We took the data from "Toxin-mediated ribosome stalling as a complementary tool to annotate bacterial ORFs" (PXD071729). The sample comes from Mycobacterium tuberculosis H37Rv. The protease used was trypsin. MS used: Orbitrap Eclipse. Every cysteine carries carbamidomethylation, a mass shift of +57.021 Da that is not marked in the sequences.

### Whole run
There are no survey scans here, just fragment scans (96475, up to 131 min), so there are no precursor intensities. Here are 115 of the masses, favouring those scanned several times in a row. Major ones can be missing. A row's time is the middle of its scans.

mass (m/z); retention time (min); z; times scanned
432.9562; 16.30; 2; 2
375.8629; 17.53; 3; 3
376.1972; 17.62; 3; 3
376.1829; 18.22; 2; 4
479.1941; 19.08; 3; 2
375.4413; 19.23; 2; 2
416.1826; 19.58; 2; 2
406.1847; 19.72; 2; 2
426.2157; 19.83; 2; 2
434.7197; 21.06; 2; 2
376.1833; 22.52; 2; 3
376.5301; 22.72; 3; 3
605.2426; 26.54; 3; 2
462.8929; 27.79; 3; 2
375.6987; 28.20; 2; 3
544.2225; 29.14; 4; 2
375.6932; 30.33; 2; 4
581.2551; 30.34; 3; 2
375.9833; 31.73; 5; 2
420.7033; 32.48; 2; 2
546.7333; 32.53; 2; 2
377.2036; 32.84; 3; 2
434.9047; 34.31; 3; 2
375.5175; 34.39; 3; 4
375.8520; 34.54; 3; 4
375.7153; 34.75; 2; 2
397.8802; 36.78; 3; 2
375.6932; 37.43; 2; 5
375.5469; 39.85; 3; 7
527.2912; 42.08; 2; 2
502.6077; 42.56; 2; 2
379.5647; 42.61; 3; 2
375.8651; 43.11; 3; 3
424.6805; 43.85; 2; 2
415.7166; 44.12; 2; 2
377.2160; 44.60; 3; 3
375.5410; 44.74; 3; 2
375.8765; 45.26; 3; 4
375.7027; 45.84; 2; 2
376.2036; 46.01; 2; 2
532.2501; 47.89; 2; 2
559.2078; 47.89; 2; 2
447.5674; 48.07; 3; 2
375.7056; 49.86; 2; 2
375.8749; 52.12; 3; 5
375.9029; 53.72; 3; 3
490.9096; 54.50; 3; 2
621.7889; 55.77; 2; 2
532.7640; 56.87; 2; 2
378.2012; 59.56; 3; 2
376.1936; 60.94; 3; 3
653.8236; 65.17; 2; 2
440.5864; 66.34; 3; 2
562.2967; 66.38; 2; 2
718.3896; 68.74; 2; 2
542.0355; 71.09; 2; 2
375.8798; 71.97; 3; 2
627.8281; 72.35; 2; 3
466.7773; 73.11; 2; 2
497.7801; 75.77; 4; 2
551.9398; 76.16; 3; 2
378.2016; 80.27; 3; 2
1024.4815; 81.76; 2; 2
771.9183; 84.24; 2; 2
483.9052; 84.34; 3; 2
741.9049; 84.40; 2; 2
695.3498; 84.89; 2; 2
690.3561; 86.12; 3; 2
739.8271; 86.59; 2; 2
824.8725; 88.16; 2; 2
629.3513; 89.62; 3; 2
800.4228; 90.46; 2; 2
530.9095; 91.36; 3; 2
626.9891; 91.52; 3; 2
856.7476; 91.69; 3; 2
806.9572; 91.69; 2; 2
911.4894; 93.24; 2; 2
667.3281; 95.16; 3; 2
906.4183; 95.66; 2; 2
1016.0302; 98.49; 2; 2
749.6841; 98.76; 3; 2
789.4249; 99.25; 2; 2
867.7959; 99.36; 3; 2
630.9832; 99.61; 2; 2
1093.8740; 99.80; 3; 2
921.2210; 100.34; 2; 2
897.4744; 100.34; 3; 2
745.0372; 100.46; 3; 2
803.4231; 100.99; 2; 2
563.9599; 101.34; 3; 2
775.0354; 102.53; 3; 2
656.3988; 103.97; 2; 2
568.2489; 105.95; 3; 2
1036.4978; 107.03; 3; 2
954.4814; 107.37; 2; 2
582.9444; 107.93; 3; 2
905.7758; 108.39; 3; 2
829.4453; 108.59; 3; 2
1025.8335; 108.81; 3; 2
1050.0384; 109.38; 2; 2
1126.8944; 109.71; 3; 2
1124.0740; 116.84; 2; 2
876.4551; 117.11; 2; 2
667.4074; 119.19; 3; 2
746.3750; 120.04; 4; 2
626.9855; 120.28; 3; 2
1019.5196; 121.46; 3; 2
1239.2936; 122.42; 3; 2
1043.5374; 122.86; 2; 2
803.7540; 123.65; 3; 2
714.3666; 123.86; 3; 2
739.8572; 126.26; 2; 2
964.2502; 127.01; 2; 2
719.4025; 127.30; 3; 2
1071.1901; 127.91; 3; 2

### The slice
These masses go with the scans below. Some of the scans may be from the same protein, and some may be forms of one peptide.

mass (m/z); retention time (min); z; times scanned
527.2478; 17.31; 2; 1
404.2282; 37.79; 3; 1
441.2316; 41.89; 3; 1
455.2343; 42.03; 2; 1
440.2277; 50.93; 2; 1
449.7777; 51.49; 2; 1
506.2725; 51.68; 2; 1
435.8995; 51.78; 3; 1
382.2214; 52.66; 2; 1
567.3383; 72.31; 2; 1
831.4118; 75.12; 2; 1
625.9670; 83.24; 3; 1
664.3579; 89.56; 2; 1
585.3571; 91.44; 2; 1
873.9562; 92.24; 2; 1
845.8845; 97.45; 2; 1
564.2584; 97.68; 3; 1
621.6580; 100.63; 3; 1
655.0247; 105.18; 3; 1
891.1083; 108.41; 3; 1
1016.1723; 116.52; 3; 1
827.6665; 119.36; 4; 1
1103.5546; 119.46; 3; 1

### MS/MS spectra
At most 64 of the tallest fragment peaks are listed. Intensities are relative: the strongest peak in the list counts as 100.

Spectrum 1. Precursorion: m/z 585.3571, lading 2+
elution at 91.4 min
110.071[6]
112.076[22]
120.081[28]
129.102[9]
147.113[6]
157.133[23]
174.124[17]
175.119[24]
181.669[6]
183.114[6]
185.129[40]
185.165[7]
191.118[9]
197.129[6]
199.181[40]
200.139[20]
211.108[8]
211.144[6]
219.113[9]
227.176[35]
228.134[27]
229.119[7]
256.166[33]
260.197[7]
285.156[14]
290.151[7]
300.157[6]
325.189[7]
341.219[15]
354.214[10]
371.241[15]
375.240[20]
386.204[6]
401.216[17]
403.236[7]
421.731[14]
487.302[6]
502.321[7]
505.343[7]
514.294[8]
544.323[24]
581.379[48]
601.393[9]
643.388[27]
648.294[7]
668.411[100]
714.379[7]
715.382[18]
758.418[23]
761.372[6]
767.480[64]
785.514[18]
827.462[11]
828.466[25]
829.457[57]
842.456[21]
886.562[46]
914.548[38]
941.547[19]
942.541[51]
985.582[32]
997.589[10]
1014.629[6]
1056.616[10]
Peptide call: LAAFVSPIPVR
Probability: 0.99
Protein: Acetyltransferase Pat (Rv0998, O05581)
Ion assignments: 120.081 -> Imm-F; 157.133 -> a2; 175.119 -> y1; 185.129 -> b2; 256.166 -> b3; 290.151 -> internal AAF; 354.214 -> y3-NH3; 371.241 -> y3; 375.240 -> y7-H2O++; 403.236 -> b4; 581.379 -> y5; 668.411 -> y6; 767.480 -> y7; 914.548 -> y8; 985.582 -> y9; 1056.616 -> y10
Probably mixed in: LLIADVGAGLAR (2+, m/z 584.86): 227.176 -> b2; 487.302 -> y5; 544.323 -> y6; 643.388 -> y7; 758.418 -> y8; 829.457 -> y9; 942.541 -> y10

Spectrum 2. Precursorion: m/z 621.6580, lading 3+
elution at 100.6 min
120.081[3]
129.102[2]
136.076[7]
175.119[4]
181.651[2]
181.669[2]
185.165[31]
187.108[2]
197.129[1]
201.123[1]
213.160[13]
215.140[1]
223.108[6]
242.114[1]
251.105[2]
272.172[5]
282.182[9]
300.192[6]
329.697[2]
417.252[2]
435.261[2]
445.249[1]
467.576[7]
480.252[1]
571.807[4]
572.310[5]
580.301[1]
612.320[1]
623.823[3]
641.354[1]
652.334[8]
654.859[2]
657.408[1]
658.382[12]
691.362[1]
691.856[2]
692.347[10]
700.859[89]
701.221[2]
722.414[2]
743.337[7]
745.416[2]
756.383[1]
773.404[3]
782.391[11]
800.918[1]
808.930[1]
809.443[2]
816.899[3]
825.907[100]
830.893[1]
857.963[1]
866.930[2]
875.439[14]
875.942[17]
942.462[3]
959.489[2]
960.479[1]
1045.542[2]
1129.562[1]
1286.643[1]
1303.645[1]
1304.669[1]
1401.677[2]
Peptide call: IVSYPGSSLWDMVRPR
Probability: 0.99
Protein: Possible protease IV SppA (Endopeptidase IV) (Signal peptide peptidase) (sppA, P95072)
Ion assignments: 136.076 -> Imm-Y; 175.119 -> y1; 185.165 -> a2; 187.108 -> internal VS; 201.123 -> internal SL; 213.160 -> b2; 223.108 -> internal SY-CO; 242.114 -> internal PGS; 251.105 -> internal SY; 272.172 -> y2; 282.182 -> b3-H2O; 300.192 -> b3; 329.697 -> y5++; 445.249 -> b4-H2O; 480.252 -> y7++; 580.301 -> y9++; 623.823 -> y10++; 641.354 -> y5-NH3; 652.334 -> y11++; 658.382 -> y5; 691.856 -> y12-H2O++; 692.347 -> y12-NH3++; 700.859 -> y12++; 756.383 -> y6-NH3; 773.404 -> y6; 782.391 -> y13++; 816.899 -> y14-H2O++; 825.907 -> y14++; 866.930 -> y15-NH3++; 875.439 -> y15++; 875.942 -> y15++ M+1; 942.462 -> y7-NH3; 959.489 -> y7; 1286.643 -> y11-NH3; 1303.645 -> y11

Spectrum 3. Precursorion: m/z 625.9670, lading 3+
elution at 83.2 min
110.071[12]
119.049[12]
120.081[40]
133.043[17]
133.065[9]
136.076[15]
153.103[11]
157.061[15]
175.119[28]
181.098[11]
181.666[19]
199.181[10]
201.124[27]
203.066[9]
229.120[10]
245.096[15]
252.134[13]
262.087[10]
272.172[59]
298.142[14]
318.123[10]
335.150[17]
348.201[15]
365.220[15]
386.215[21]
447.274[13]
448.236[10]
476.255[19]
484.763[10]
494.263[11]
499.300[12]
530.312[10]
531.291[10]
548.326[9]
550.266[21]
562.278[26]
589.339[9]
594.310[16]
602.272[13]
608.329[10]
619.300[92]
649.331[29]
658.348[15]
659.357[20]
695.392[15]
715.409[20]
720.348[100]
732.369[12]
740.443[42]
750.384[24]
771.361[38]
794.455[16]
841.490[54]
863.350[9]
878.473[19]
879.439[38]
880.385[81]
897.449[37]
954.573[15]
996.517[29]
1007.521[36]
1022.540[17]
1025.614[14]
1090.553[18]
Peptide call: SDPLHVTFVCTGNICR
Probability: 0.99
Protein: Low molecular weight protein-tyrosine phosphatase A (ptpA, P9WIA1)
Ion assignments: 110.071 -> Imm-H; 120.081 -> Imm-F; 133.043 -> Imm-C(cam); 175.119 -> y1; 201.124 -> internal VT; 203.066 -> b2; 262.087 -> internal CT; 318.123 -> y2-NH3; 335.150 -> y2; 348.201 -> internal PLH; 447.274 -> internal PLHV; 448.236 -> y3; 550.266 -> b5; 562.278 -> y4; 602.272 -> y5-NH3; 619.300 -> y5; 649.331 -> b6; 695.392 -> internal PLHVTF; 720.348 -> y6; 732.369 -> b7-H2O; 750.384 -> b7; 863.350 -> y7-NH3; 879.439 -> b8-H2O; 880.385 -> y7; 897.449 -> b8; 996.517 -> b9
Probably mixed in: EPALTLQLPNR (2+, m/z 626.36): 298.142 -> b3; 386.215 -> y3; 499.300 -> y4; 740.443 -> y6; 841.490 -> y7; 954.573 -> y8; 1025.614 -> y9

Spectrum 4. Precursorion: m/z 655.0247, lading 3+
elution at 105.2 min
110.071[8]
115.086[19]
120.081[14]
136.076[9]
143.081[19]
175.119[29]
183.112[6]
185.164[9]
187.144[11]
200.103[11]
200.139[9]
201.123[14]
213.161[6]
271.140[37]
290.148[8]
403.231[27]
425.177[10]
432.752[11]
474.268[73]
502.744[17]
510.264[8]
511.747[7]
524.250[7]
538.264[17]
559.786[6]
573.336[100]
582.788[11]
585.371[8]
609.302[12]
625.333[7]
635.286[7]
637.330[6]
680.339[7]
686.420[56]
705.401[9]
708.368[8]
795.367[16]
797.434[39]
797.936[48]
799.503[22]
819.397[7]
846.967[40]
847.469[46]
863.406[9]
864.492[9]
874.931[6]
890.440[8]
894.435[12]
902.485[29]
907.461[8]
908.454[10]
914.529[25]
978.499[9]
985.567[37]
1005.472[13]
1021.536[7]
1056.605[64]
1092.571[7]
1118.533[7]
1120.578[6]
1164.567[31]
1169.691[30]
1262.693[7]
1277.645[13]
Peptide call: AAQVGTEHLAADLLVALDR
Probability: 0.99
Protein: Low molecular weight protein-tyrosine phosphatase A (ptpA, P9WIA1)
Ion assignments: 110.071 -> Imm-H; 115.086 -> a2; 143.081 -> b2; 175.119 -> y1; 185.164 -> internal LV-CO; 200.103 -> internal AQ; 213.161 -> internal LV; 271.140 -> b3; 290.148 -> y2; 403.231 -> y3; 425.177 -> internal GTEH; 474.268 -> y4; 510.264 -> b6-H2O; 573.336 -> y5; 582.788 -> b12++; 686.420 -> y6; 797.434 -> y15++; 797.936 -> y15++ M+1; 799.503 -> y7; 846.967 -> y16++; 847.469 -> y16++ M+1; 890.440 -> b9-NH3; 902.485 -> y17-NH3++; 907.461 -> b9; 914.529 -> y8; 978.499 -> b10; 985.567 -> y9; 1056.605 -> y10; 1164.567 -> b12; 1169.691 -> y11; 1277.645 -> b13

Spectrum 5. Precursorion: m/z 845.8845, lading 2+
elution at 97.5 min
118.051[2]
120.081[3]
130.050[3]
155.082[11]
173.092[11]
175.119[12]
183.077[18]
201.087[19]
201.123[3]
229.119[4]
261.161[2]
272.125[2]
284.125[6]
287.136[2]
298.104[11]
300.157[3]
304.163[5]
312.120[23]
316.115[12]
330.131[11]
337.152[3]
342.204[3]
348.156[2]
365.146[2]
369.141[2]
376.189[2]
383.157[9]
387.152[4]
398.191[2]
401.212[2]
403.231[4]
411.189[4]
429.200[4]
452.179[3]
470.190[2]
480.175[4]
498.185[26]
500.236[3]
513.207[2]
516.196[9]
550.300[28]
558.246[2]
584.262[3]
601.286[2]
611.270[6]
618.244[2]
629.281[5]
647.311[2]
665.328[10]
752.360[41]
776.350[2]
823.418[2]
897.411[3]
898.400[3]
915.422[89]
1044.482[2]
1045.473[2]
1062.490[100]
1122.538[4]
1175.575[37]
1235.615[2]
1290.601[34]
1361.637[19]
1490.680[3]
Peptide call: EAEADLFYSDFVER
Probability: 0.99
Protein: Possible protease IV SppA (Endopeptidase IV) (Signal peptide peptidase) (sppA, P95072)
Ion assignments: 120.081 -> Imm-F; 173.092 -> a2; 175.119 -> y1; 183.077 -> b2-H2O; 201.087 -> b2; 201.123 -> internal DL-CO; 229.119 -> internal DL; 261.161 -> internal LF; 272.125 -> internal AEA; 287.136 -> y2-NH3; 298.104 -> internal EAD-H2O; 300.157 -> internal ADL; 304.163 -> y2; 312.120 -> b3-H2O; 316.115 -> internal EAD; 330.131 -> b3; 376.189 -> internal DLF; 383.157 -> b4-H2O; 387.152 -> internal AEAD; 403.231 -> y3; 429.200 -> internal EADL; 498.185 -> b5-H2O; 516.196 -> b5; 550.300 -> y4; 601.286 -> a6; 611.270 -> b6-H2O; 629.281 -> b6; 647.311 -> y5-H2O; 665.328 -> y5; 752.360 -> y6; 776.350 -> b7; 897.411 -> y7-H2O; 898.400 -> y7-NH3; 915.422 -> y7; 1044.482 -> y8-H2O; 1045.473 -> y8-NH3; 1062.490 -> y8; 1175.575 -> y9; 1290.601 -> y10; 1361.637 -> y11; 1490.680 -> y12

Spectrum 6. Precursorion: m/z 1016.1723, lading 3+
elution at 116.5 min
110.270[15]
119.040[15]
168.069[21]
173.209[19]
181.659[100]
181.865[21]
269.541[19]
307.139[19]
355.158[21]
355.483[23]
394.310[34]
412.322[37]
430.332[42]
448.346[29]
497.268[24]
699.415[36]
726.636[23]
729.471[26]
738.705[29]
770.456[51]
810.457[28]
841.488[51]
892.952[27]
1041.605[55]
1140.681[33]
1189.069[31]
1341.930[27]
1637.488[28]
Peptide call: VEDLAGM[+15.9949]DVFQGCPAEGLVSLAASVQPLR via the M+1 peak
Probability: 0.60
Protein: Acetyltransferase Pat (Rv0998, O05581), if the peptide is right
Ion assignments: 699.415 -> y6; 770.456 -> y7; 841.488 -> y8; 1041.605 -> y10; 1140.681 -> y11

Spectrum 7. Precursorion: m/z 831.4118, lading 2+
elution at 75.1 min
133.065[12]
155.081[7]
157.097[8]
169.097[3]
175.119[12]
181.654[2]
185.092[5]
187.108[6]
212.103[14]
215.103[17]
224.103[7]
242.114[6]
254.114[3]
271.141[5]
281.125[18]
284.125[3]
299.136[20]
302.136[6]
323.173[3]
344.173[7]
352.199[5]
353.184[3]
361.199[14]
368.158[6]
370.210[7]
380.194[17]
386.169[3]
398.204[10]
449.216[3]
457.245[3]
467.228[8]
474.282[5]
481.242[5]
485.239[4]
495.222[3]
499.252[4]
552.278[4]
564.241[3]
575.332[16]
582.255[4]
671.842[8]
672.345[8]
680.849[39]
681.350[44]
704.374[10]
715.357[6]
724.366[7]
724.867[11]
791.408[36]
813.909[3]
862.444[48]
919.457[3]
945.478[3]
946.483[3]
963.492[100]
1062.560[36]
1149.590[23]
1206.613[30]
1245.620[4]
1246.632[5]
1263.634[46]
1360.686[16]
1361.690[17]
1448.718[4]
Peptide call: VDSPGGSVTASETIWR
Probability: 0.99
Protein: Possible protease IV SppA (Endopeptidase IV) (Signal peptide peptidase) (sppA, P95072)
Ion assignments: 155.081 -> internal PG; 157.097 -> internal SP-CO; 175.119 -> y1; 185.092 -> internal SP; 187.108 -> a2; 212.103 -> internal PGG; 215.103 -> b2; 224.103 -> internal SPG-H2O; 242.114 -> internal SPG; 284.125 -> b3-H2O; 299.136 -> internal SPGG; 302.136 -> b3; 344.173 -> y2-NH3; 361.199 -> y2; 398.204 -> internal PGGSV; 474.282 -> y3; 495.222 -> b6-H2O; 499.252 -> internal PGGSVT; 575.332 -> y4; 582.255 -> b7-H2O; 671.842 -> y13-H2O++; 672.345 -> y13-H2O++ M+1; 680.849 -> y13++; 681.350 -> y13++ M+1; 704.374 -> y5; 715.357 -> y14-H2O++; 724.366 -> y14++; 724.867 -> y14++ M+1; 791.408 -> y6; 862.444 -> y7; 945.478 -> y8-H2O; 946.483 -> y8-H2O M+1; 963.492 -> y8; 1062.560 -> y9; 1149.590 -> y10; 1206.613 -> y11; 1245.620 -> y12-H2O; 1246.632 -> y12-H2O M+1; 1263.634 -> y12; 1360.686 -> y13; 1361.690 -> y13 M+1

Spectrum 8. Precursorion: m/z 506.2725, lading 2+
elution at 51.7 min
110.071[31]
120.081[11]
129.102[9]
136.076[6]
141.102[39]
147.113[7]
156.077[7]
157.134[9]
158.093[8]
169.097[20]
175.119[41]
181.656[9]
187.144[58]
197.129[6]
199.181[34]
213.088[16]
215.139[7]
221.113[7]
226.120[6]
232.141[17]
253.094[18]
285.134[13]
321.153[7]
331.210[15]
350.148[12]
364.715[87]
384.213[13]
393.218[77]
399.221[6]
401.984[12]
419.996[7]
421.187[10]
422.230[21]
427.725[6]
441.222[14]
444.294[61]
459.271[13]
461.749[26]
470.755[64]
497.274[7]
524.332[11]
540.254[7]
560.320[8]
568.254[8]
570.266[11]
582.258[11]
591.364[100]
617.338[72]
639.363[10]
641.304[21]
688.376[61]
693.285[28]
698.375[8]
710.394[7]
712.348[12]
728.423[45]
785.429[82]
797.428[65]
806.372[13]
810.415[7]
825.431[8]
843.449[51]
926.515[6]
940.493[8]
Peptide call: APDHFLVGR
Probability: 0.99
Protein: UPF0336 protein Rv0504c (Rv0504c, P9WFK3)
Ion assignments: 110.071 -> Imm-H; 120.081 -> Imm-F; 141.102 -> a2; 158.093 -> y1-NH3; 169.097 -> b2; 175.119 -> y1; 213.088 -> internal PD; 232.141 -> y2; 253.094 -> internal DH; 285.134 -> internal HF; 331.210 -> y3; 350.148 -> internal PDH; 364.715 -> y6++; 421.187 -> b4; 422.230 -> y7++; 444.294 -> y4; 461.749 -> y8-H2O++; 470.755 -> y8++; 497.274 -> p-H2O++; 540.254 -> a5; 568.254 -> b5; 591.364 -> y5; 728.423 -> y6; 843.449 -> y7
Probably mixed in: TLSADLHVR (2+, m/z 506.28): 215.139 -> b2; 524.332 -> y4; 639.363 -> y5; 710.394 -> y6; 797.428 -> y7

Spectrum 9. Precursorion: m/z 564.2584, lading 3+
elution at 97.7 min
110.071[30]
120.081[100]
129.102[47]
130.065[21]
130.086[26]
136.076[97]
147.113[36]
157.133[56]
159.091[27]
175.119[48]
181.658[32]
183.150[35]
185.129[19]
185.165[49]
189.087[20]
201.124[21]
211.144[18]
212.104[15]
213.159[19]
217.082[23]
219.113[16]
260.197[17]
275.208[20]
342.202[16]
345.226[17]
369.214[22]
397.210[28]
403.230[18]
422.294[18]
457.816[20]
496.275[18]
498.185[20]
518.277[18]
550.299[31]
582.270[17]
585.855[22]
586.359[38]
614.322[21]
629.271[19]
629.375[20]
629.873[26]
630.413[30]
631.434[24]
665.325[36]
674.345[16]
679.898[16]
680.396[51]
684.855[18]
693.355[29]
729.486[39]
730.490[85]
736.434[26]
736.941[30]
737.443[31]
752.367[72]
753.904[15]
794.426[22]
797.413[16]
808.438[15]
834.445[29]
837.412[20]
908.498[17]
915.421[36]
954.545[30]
Same neutral mass as scan 5, at another charge and at about the same time. Shared peaks include that scan's y1, y3, y4, y5 and y7.
Peptide call: EAEADLFYSDFVER
Probability: 0.99
Protein: Possible protease IV SppA (Endopeptidase IV) (Signal peptide peptidase) (sppA, P95072)
Ion assignments: 120.081 -> Imm-F; 136.076 -> Imm-Y; 175.119 -> y1; 403.230 -> y3; 498.185 -> b5-H2O; 550.299 -> y4; 665.325 -> y5; 915.421 -> y7

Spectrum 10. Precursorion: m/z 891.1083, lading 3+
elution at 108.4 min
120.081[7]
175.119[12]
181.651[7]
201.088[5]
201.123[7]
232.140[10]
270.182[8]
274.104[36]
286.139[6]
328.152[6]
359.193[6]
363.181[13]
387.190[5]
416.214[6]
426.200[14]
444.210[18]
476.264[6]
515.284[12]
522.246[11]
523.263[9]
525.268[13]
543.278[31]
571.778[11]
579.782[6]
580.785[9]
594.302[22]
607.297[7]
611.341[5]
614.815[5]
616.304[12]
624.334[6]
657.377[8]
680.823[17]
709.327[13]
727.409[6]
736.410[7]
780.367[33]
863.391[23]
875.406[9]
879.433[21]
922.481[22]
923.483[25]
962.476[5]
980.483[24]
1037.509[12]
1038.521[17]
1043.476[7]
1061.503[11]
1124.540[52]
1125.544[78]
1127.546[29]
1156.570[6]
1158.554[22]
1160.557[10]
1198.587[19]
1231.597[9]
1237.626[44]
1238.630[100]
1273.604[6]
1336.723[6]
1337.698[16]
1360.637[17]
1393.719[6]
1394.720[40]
Peptide call: FVRDETDPTVAEIAFTVADAYQGR
Probability: 0.99
Protein: Acetyltransferase Pat (Rv0998, O05581)
Ion assignments: 120.081 -> Imm-F; 175.119 -> y1; 232.140 -> y2; 286.139 -> internal VAD; 522.246 -> b9-H2O++; 523.263 -> y4; 571.778 -> b10-H2O++; 580.785 -> b10++; 594.302 -> y5; 607.297 -> b11-H2O++; 611.341 -> internal PTVAEI; 616.304 -> b11++; 680.823 -> b12++; 709.327 -> y6; 780.367 -> y7; 863.391 -> b7; 879.433 -> y8; 962.476 -> y18++; 980.483 -> y9; 1043.476 -> b9-H2O; 1061.503 -> b9; 1127.546 -> y10; 1156.570 -> b21++; 1160.557 -> b10; 1198.587 -> y11; 1231.597 -> b11; 1360.637 -> b12
Probably mixed in: TGDLGVISDGELFIMGR (2+, m/z 890.45): 274.104 -> b3; 363.181 -> y3; 387.190 -> b4; 444.210 -> b5; 476.264 -> y4; 543.278 -> b6; 922.481 -> y8; 1037.509 -> y9; 1124.540 -> y10; 1237.626 -> y11; 1393.719 -> y13

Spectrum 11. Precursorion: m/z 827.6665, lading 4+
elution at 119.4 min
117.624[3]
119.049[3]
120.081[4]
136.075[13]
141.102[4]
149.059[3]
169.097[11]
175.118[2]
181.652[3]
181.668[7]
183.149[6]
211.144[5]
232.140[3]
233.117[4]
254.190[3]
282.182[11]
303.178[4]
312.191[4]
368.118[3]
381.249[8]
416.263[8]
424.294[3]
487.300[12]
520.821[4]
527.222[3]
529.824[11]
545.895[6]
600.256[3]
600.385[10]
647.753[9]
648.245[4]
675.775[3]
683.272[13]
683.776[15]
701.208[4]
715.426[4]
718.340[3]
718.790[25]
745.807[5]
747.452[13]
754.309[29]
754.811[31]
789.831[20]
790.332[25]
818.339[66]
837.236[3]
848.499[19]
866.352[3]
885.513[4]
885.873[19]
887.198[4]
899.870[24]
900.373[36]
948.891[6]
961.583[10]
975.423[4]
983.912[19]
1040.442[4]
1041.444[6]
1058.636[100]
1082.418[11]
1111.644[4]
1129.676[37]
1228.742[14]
Peptide call: DDHPTHYSEPDAAAAGYPALVAPLTFLAIAGR
Probability: 0.99
Protein: UPF0336 protein Rv0504c (Rv0504c, P9WFK3)
Ion assignments: 120.081 -> Imm-F; 136.075 -> Imm-Y; 141.102 -> internal PA-CO; 169.097 -> internal PA; 175.118 -> y1; 183.149 -> internal PL-CO; 211.144 -> internal PL; 232.140 -> y2; 282.182 -> internal PAL; 303.178 -> y3; 312.191 -> internal PLT; 368.118 -> b3; 381.249 -> internal PALV; 416.263 -> y4; 487.300 -> y5; 520.821 -> y10-H2O++; 529.824 -> y10++; 545.895 -> b16+++; 600.385 -> y6; 647.753 -> b11++; 683.272 -> b12++; 683.776 -> b12++ M+1; 718.790 -> b13++; 747.452 -> y7; 754.309 -> b14++; 754.811 -> b14++ M+1; 789.831 -> b15++; 790.332 -> b15++ M+1; 818.339 -> b16++; 848.499 -> y8; 866.352 -> b7; 899.870 -> b17++; 900.373 -> b17++ M+1; 961.583 -> y9; 983.912 -> b19++; 1058.636 -> y10; 1082.418 -> b9; 1129.676 -> y11; 1228.742 -> y12

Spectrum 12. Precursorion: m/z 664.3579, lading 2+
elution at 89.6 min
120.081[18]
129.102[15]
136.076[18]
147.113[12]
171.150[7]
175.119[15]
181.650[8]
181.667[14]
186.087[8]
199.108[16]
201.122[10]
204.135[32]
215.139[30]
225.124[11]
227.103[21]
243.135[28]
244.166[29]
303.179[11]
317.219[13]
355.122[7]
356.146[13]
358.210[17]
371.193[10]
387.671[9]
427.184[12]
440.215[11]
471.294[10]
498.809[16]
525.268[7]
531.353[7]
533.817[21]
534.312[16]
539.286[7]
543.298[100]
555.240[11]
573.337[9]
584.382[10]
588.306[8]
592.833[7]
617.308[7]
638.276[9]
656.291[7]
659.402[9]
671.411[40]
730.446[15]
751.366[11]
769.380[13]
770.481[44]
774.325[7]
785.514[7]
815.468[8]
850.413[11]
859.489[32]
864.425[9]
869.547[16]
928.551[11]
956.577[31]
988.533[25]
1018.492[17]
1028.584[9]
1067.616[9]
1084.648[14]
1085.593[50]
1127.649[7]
Peptide call: [+42.0106]-TVPEEAQTLIGK
Probability: 0.99
Protein: UPF0336 protein Rv0504c (Rv0504c, P9WFK3)
Ion assignments: 129.102 -> y1-H2O; 147.113 -> y1; 204.135 -> y2; 215.139 -> a2; 225.124 -> b2-H2O; 243.135 -> b2; 317.219 -> y3; 356.146 -> internal PEE; 427.184 -> internal PEEA; 531.353 -> y5; 543.298 -> y10++; 555.240 -> internal PEEAQ; 592.833 -> y11++; 656.291 -> internal PEEAQT; 659.402 -> y6; 730.446 -> y7; 859.489 -> y8; 988.533 -> y9; 1085.593 -> y10
Probably mixed in: LEQSVVSLLNPK (2+, m/z 663.89): 244.166 -> y2; 358.210 -> y3; 371.193 -> b3; 471.294 -> y4; 584.382 -> y5; 671.411 -> y6; 770.481 -> y7; 869.547 -> y8; 956.577 -> y9

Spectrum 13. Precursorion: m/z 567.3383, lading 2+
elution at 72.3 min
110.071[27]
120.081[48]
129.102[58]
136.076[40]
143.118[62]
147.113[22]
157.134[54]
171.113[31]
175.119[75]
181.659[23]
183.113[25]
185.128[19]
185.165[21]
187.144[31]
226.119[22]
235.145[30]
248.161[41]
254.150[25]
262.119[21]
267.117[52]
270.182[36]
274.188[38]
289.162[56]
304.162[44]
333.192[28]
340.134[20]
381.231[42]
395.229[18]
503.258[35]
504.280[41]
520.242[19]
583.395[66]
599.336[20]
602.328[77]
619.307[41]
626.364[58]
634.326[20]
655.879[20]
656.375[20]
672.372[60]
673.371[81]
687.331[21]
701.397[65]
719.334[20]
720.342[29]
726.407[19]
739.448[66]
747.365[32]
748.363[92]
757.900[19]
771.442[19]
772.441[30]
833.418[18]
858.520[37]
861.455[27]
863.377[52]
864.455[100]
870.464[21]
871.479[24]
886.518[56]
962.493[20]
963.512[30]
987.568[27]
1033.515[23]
Peptide call: RVQLEIFTK
Probability: 0.60
Protein: UPF0336 protein Rv0504c (Rv0504c, P9WFK3), if the peptide is right
Ion assignments: 120.081 -> Imm-F; 129.102 -> y1-H2O; 147.113 -> y1; 248.161 -> y2; 395.229 -> y3; 626.364 -> b5; 739.448 -> b6; 858.520 -> a7; 886.518 -> b7; 987.568 -> b8
Probably mixed in: GLVYVVVDNR (2+, m/z 567.32): 171.113 -> b2; 175.119 -> y1; 270.182 -> b3; 289.162 -> y2; 503.258 -> y4; 602.328 -> y5; 701.397 -> y6; 864.455 -> y7

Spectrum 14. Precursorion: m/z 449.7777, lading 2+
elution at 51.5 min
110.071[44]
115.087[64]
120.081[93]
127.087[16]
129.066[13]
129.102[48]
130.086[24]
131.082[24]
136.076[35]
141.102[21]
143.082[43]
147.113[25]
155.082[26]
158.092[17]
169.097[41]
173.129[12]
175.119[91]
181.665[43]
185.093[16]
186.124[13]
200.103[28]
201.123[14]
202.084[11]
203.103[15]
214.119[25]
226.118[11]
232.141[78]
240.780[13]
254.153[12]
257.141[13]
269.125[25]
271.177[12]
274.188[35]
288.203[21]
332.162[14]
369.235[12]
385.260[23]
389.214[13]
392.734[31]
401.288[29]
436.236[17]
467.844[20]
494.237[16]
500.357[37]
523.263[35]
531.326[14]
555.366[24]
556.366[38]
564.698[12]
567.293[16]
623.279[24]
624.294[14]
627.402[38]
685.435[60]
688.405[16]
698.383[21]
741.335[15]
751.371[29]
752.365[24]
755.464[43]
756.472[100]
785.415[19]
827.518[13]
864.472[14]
Peptide call: AAAGQVLLR
Probability: 0.99
Protein: Acetyltransferase Pat (Rv0998, O05581)
Ion assignments: 115.087 -> a2; 143.082 -> b2; 158.092 -> y1-NH3; 175.119 -> y1; 186.124 -> a3; 200.103 -> internal AAG; 214.119 -> b3; 271.177 -> y2-NH3; 288.203 -> y2; 401.288 -> y3; 500.357 -> y4; 685.435 -> y6; 756.472 -> y7; 827.518 -> y8

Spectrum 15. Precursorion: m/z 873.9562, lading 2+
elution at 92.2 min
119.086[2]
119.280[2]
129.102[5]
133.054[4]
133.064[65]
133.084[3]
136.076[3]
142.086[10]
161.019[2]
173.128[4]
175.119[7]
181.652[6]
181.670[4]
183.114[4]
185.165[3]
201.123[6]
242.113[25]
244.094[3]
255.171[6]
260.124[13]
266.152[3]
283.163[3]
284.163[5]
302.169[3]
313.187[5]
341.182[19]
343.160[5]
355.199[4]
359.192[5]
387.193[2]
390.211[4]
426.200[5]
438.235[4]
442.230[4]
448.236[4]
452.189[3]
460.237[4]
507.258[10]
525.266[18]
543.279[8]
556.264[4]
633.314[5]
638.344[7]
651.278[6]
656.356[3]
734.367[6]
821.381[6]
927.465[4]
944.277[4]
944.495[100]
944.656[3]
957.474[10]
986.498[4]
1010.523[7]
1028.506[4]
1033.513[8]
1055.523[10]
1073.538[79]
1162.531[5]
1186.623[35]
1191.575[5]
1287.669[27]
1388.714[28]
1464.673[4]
Peptide call: SATVTTIEPLTGWTGGR
Probability: 0.99
Protein: Acetyltransferase Pat (Rv0998, O05581)
Ion assignments: 173.128 -> internal TV-CO; 175.119 -> y1; 183.114 -> internal TV-H2O; 201.123 -> internal TV; 242.113 -> b3-H2O; 260.124 -> b3; 284.163 -> internal TVT-H2O; 302.169 -> internal TVT; 341.182 -> b4-H2O; 359.192 -> b4; 390.211 -> y4; 442.230 -> b5-H2O; 460.237 -> b5; 543.279 -> b6-H2O; 633.314 -> y6; 656.356 -> b7-H2O; 927.465 -> y9-NH3; 944.495 -> y9; 1055.523 -> y10-H2O; 1073.538 -> y10; 1186.623 -> y11; 1287.669 -> y12; 1388.714 -> y13

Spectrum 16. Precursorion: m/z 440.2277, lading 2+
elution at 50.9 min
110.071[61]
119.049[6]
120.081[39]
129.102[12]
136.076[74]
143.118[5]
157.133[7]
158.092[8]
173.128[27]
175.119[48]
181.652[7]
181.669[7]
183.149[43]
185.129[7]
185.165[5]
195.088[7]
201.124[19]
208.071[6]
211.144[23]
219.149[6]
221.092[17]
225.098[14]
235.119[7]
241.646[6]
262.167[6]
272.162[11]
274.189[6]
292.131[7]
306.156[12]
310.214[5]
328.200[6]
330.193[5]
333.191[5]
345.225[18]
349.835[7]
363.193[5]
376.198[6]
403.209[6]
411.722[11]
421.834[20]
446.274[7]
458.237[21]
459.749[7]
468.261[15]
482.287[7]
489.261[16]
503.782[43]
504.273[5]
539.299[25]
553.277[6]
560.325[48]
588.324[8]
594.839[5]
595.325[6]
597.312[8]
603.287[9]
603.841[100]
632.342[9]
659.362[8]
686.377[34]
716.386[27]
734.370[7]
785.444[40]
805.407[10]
Peptide call: YGAVWQR
Probability: 0.99
Protein: Acetyltransferase Pat (Rv0998, O05581)
Ion assignments: 136.076 -> Imm-Y; 158.092 -> y1-NH3; 175.119 -> y1; 221.092 -> b2; 292.131 -> b3; 489.261 -> y3; 588.324 -> y4; 659.362 -> y5; 716.386 -> y6
Probably mixed in: VSHPIVFGHAVR (3+, m/z 440.25): 274.189 -> y2; 345.225 -> y3; 482.287 -> y4; 686.377 -> y6; 785.444 -> y7

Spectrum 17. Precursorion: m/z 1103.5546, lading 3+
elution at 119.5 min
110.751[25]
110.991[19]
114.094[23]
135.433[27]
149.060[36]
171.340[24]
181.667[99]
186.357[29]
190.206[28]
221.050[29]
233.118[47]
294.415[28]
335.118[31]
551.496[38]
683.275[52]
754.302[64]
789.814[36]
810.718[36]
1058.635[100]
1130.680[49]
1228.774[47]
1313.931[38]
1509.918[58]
Peptide call: DDHPTHYSEPDAAAAGYPALVAPLTFLAIAGR via the M+1 peak
Probability: 0.60
Protein: UPF0336 protein Rv0504c (Rv0504c, P9WFK3), if the peptide is right
Ion assignments: 683.275 -> b12++; 754.302 -> b14++; 789.814 -> b15++; 1058.635 -> y10; 1509.918 -> y15

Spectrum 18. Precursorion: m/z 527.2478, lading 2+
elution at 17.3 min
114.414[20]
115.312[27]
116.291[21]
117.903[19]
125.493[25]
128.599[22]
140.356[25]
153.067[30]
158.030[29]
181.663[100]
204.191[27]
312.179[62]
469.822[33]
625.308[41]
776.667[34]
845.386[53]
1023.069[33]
Peptide call: AHGYPTDHR
Probability: 0.90
Protein: Low molecular weight protein-tyrosine phosphatase A (ptpA, P9WIA1)
Ion assignments: 312.179 -> y2; 625.308 -> y5; 845.386 -> y7

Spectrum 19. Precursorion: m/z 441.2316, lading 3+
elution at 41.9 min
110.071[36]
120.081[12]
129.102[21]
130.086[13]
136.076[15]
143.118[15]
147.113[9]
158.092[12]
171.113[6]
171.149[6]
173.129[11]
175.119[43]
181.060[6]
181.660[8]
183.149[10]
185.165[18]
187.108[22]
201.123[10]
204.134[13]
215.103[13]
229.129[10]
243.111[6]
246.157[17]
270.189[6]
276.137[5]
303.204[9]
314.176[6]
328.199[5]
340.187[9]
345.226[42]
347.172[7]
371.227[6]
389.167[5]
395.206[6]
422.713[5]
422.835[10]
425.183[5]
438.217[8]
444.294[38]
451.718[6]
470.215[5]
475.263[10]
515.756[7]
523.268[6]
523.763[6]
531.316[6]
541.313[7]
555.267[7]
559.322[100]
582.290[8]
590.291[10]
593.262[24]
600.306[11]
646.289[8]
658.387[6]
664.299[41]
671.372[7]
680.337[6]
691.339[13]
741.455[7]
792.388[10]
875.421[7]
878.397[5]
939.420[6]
Peptide call: KM[+15.9949]TTDAVDVVAR
Probability: 0.99
Protein: Possible protease IV SppA (Endopeptidase IV) (Signal peptide peptidase) (sppA, P95072)
Ion assignments: 143.118 -> internal AV-CO; 158.092 -> y1-NH3; 171.113 -> internal AV; 175.119 -> y1; 187.108 -> internal VD-CO; 215.103 -> internal VD; 229.129 -> y2-NH3; 246.157 -> y2; 276.137 -> b2; 328.199 -> y3-NH3; 345.226 -> y3; 389.167 -> internal TTDA; 444.294 -> y4; 541.313 -> y5-H2O; 559.322 -> y5; 593.262 -> b5; 646.289 -> b6-H2O; 658.387 -> y6; 664.299 -> b6; 878.397 -> b8

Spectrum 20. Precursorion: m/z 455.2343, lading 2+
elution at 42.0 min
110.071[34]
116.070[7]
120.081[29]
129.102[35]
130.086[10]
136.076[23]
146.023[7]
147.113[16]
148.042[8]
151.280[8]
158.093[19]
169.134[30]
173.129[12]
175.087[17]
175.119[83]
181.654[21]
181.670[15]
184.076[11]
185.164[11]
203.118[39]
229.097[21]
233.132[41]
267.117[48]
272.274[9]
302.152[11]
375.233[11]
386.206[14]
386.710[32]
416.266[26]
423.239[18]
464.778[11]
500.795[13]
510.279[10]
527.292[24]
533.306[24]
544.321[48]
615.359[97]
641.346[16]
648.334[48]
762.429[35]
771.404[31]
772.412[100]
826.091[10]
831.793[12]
Peptide call: M[+15.9949]FAQQLR
Probability: 0.99
Protein: Low molecular weight protein-tyrosine phosphatase A (ptpA, P9WIA1)
Ion assignments: 120.081 -> Imm-F; 158.093 -> y1-NH3; 175.119 -> y1; 267.117 -> a2; 302.152 -> b3-CH4SO; 416.266 -> y3; 423.239 -> p-CH4SO++; 527.292 -> y4-NH3; 544.321 -> y4; 615.359 -> y5; 762.429 -> y6

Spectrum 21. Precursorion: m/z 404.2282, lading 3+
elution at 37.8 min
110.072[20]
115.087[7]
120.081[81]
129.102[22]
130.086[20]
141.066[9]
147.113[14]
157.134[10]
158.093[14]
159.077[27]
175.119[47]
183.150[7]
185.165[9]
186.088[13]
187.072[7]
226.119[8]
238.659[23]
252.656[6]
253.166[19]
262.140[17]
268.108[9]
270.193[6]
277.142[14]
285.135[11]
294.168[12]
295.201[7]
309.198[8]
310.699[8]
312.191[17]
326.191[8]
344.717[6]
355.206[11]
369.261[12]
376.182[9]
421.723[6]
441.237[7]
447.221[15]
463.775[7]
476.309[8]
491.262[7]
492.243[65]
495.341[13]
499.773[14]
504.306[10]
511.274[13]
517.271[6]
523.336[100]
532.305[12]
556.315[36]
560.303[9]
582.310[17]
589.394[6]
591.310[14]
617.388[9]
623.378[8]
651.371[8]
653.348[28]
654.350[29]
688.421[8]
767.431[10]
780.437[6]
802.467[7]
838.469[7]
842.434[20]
Peptide call: FHRPILANDK
Probability: 0.99
Protein: UPF0336 protein Rv0504c (Rv0504c, P9WFK3)
Ion assignments: 110.072 -> Imm-H; 120.081 -> Imm-F; 129.102 -> y1-H2O; 130.086 -> y1-NH3; 147.113 -> y1; 262.140 -> y2; 285.135 -> b2; 326.191 -> b5++; 355.206 -> y9+++; 376.182 -> y3; 441.237 -> b3; 447.221 -> y4; 463.775 -> y8++; 504.306 -> internal HRPI; 532.305 -> y9++; 560.303 -> y5; 623.378 -> a5; 651.371 -> b5
Probably mixed in: VLRPGPVSTER (3+, m/z 404.24): 175.119 -> y1; 369.261 -> b3; 492.243 -> y4; 523.336 -> b5; 591.310 -> y5; 842.434 -> y8

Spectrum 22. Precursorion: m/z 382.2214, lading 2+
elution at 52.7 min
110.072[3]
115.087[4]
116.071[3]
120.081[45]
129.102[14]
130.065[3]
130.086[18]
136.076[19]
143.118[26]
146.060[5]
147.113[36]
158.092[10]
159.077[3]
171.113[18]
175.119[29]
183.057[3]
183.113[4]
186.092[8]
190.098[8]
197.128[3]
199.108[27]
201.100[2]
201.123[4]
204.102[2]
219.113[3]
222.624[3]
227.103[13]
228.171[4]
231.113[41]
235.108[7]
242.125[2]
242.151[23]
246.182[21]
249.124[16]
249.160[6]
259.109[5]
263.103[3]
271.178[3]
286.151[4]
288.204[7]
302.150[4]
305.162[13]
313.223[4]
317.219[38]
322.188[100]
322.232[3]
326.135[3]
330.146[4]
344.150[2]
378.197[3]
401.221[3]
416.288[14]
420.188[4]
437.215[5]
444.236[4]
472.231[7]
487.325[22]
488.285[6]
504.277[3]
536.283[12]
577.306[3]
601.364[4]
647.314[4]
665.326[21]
Peptide call: EFAVAVK
Probability: 0.98
Protein: UPF0336 protein Rv0504c (Rv0504c, P9WFK3)
Ion assignments: 120.081 -> Imm-F; 129.102 -> y1-H2O; 130.086 -> y1-NH3; 147.113 -> y1; 228.171 -> y2-H2O; 242.151 -> internal AVA; 246.182 -> y2; 249.124 -> a2; 259.109 -> b2-H2O; 317.219 -> y3; 330.146 -> b3-H2O; 416.288 -> y4; 487.325 -> y5

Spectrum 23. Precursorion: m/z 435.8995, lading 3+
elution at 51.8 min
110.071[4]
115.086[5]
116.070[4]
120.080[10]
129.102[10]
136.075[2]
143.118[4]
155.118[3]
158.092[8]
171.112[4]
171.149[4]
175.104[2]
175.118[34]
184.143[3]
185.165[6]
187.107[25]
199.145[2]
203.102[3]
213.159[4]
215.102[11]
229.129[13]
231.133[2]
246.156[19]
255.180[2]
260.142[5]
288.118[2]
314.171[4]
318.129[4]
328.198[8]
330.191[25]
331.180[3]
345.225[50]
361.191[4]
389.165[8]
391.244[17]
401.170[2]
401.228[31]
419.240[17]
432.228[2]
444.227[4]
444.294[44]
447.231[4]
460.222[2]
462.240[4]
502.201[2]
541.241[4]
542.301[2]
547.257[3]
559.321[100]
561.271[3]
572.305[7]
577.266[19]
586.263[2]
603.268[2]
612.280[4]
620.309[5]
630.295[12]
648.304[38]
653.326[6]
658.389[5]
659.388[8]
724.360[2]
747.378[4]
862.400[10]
Relative to scan 19, this peptide measures about 16.00 Da lighter. Shared peaks include that scan's y1, y2, y3, y4, y5 and y6. Shifted by that mass: that scan's b2 to 260.142, b5 to 577.266, b6 to 648.304, b8 to 862.400.
Peptide call: KMTTDAVDVVAR
Probability: 0.99
Protein: Possible protease IV SppA (Endopeptidase IV) (Signal peptide peptidase) (sppA, P95072)
Ion assignments: 143.118 -> internal AV-CO; 158.092 -> y1-NH3; 171.112 -> internal AV; 171.149 -> internal VV-CO; 175.118 -> y1; 187.107 -> internal VD-CO; 199.145 -> internal VV; 203.102 -> internal TT; 215.102 -> internal VD; 229.129 -> y2-NH3; 246.156 -> y2; 260.142 -> b2; 288.118 -> internal TDA; 314.171 -> internal VDV; 318.129 -> internal TTD; 328.198 -> y3-NH3; 345.225 -> y3; 361.191 -> b3; 389.165 -> internal TTDA; 401.170 -> internal DAVD; 444.227 -> b4-H2O; 444.294 -> y4; 462.240 -> b4; 559.321 -> y5; 577.266 -> b5; 620.309 -> a6; 630.295 -> b6-H2O; 648.304 -> b6; 658.389 -> y6; 747.378 -> b7; 862.400 -> b8

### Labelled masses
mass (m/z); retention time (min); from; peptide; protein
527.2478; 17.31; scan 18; AHGYPTDHR; ptpA
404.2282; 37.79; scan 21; FHRPILANDK; Rv0504c
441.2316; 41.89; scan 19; KM[+15.9949]TTDAVDVVAR; sppA
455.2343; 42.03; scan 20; M[+15.9949]FAQQLR; ptpA
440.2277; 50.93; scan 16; YGAVWQR; Rv0998
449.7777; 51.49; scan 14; AAAGQVLLR; Rv0998
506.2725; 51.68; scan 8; APDHFLVGR; Rv0504c
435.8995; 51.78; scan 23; KMTTDAVDVVAR; sppA
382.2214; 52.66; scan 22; EFAVAVK; Rv0504c
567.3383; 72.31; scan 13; RVQLEIFTK (uncertain); Rv0504c, if the peptide is right
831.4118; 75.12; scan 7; VDSPGGSVTASETIWR; sppA
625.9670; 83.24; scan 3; SDPLHVTFVCTGNICR; ptpA
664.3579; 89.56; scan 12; [+42.0106]-TVPEEAQTLIGK; Rv0504c
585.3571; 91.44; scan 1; LAAFVSPIPVR; Rv0998
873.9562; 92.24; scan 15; SATVTTIEPLTGWTGGR; Rv0998
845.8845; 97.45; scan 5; EAEADLFYSDFVER; sppA
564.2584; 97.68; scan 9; EAEADLFYSDFVER; sppA
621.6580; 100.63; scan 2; IVSYPGSSLWDMVRPR; sppA
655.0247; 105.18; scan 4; AAQVGTEHLAADLLVALDR; ptpA
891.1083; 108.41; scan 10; FVRDETDPTVAEIAFTVADAYQGR; Rv0998
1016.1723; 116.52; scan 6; VEDLAGM[+15.9949]DVFQGCPAEGLVSLAASVQPLR via the M+1 peak (uncertain); Rv0998, if the peptide is right
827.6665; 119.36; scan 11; DDHPTHYSEPDAAAAGYPALVAPLTFLAIAGR; Rv0504c
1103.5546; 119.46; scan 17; DDHPTHYSEPDAAAAGYPALVAPLTFLAIAGR via the M+1 peak (uncertain); Rv0504c, if the peptide is right

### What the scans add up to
- Scans 1, 10, 14, 15 and 16: 5 peptides of Acetyltransferase Pat (Rv0998, O05581). These scans cover residues 41-49, 99-115, 139-149, 224-247 and 287-293 of its 333 residues. Scan 6 may belong here too.
- Scans 2, 5, 7, 9, 19 and 23: 4 peptides of Possible protease IV SppA (Endopeptidase IV) (Signal peptide peptidase) (sppA, P95072). These scans cover residues 383-398, 490-503, 509-520 and 562-577 of its 623 residues.
- Scans 3, 4, 18 and 20: 4 peptides of Low molecular weight protein-tyrosine phosphatase A (ptpA, P9WIA1). These scans cover residues 2-17, 24-30 and 64-91 of its 163 residues.
- Scans 8, 11, 12, 21 and 22: 5 peptides of UPF0336 protein Rv0504c (Rv0504c, P9WFK3). These scans cover residues 2-13, 17-25, 30-68 and 96-105 of its 166 residues. Scans 13 and 17 may belong here too.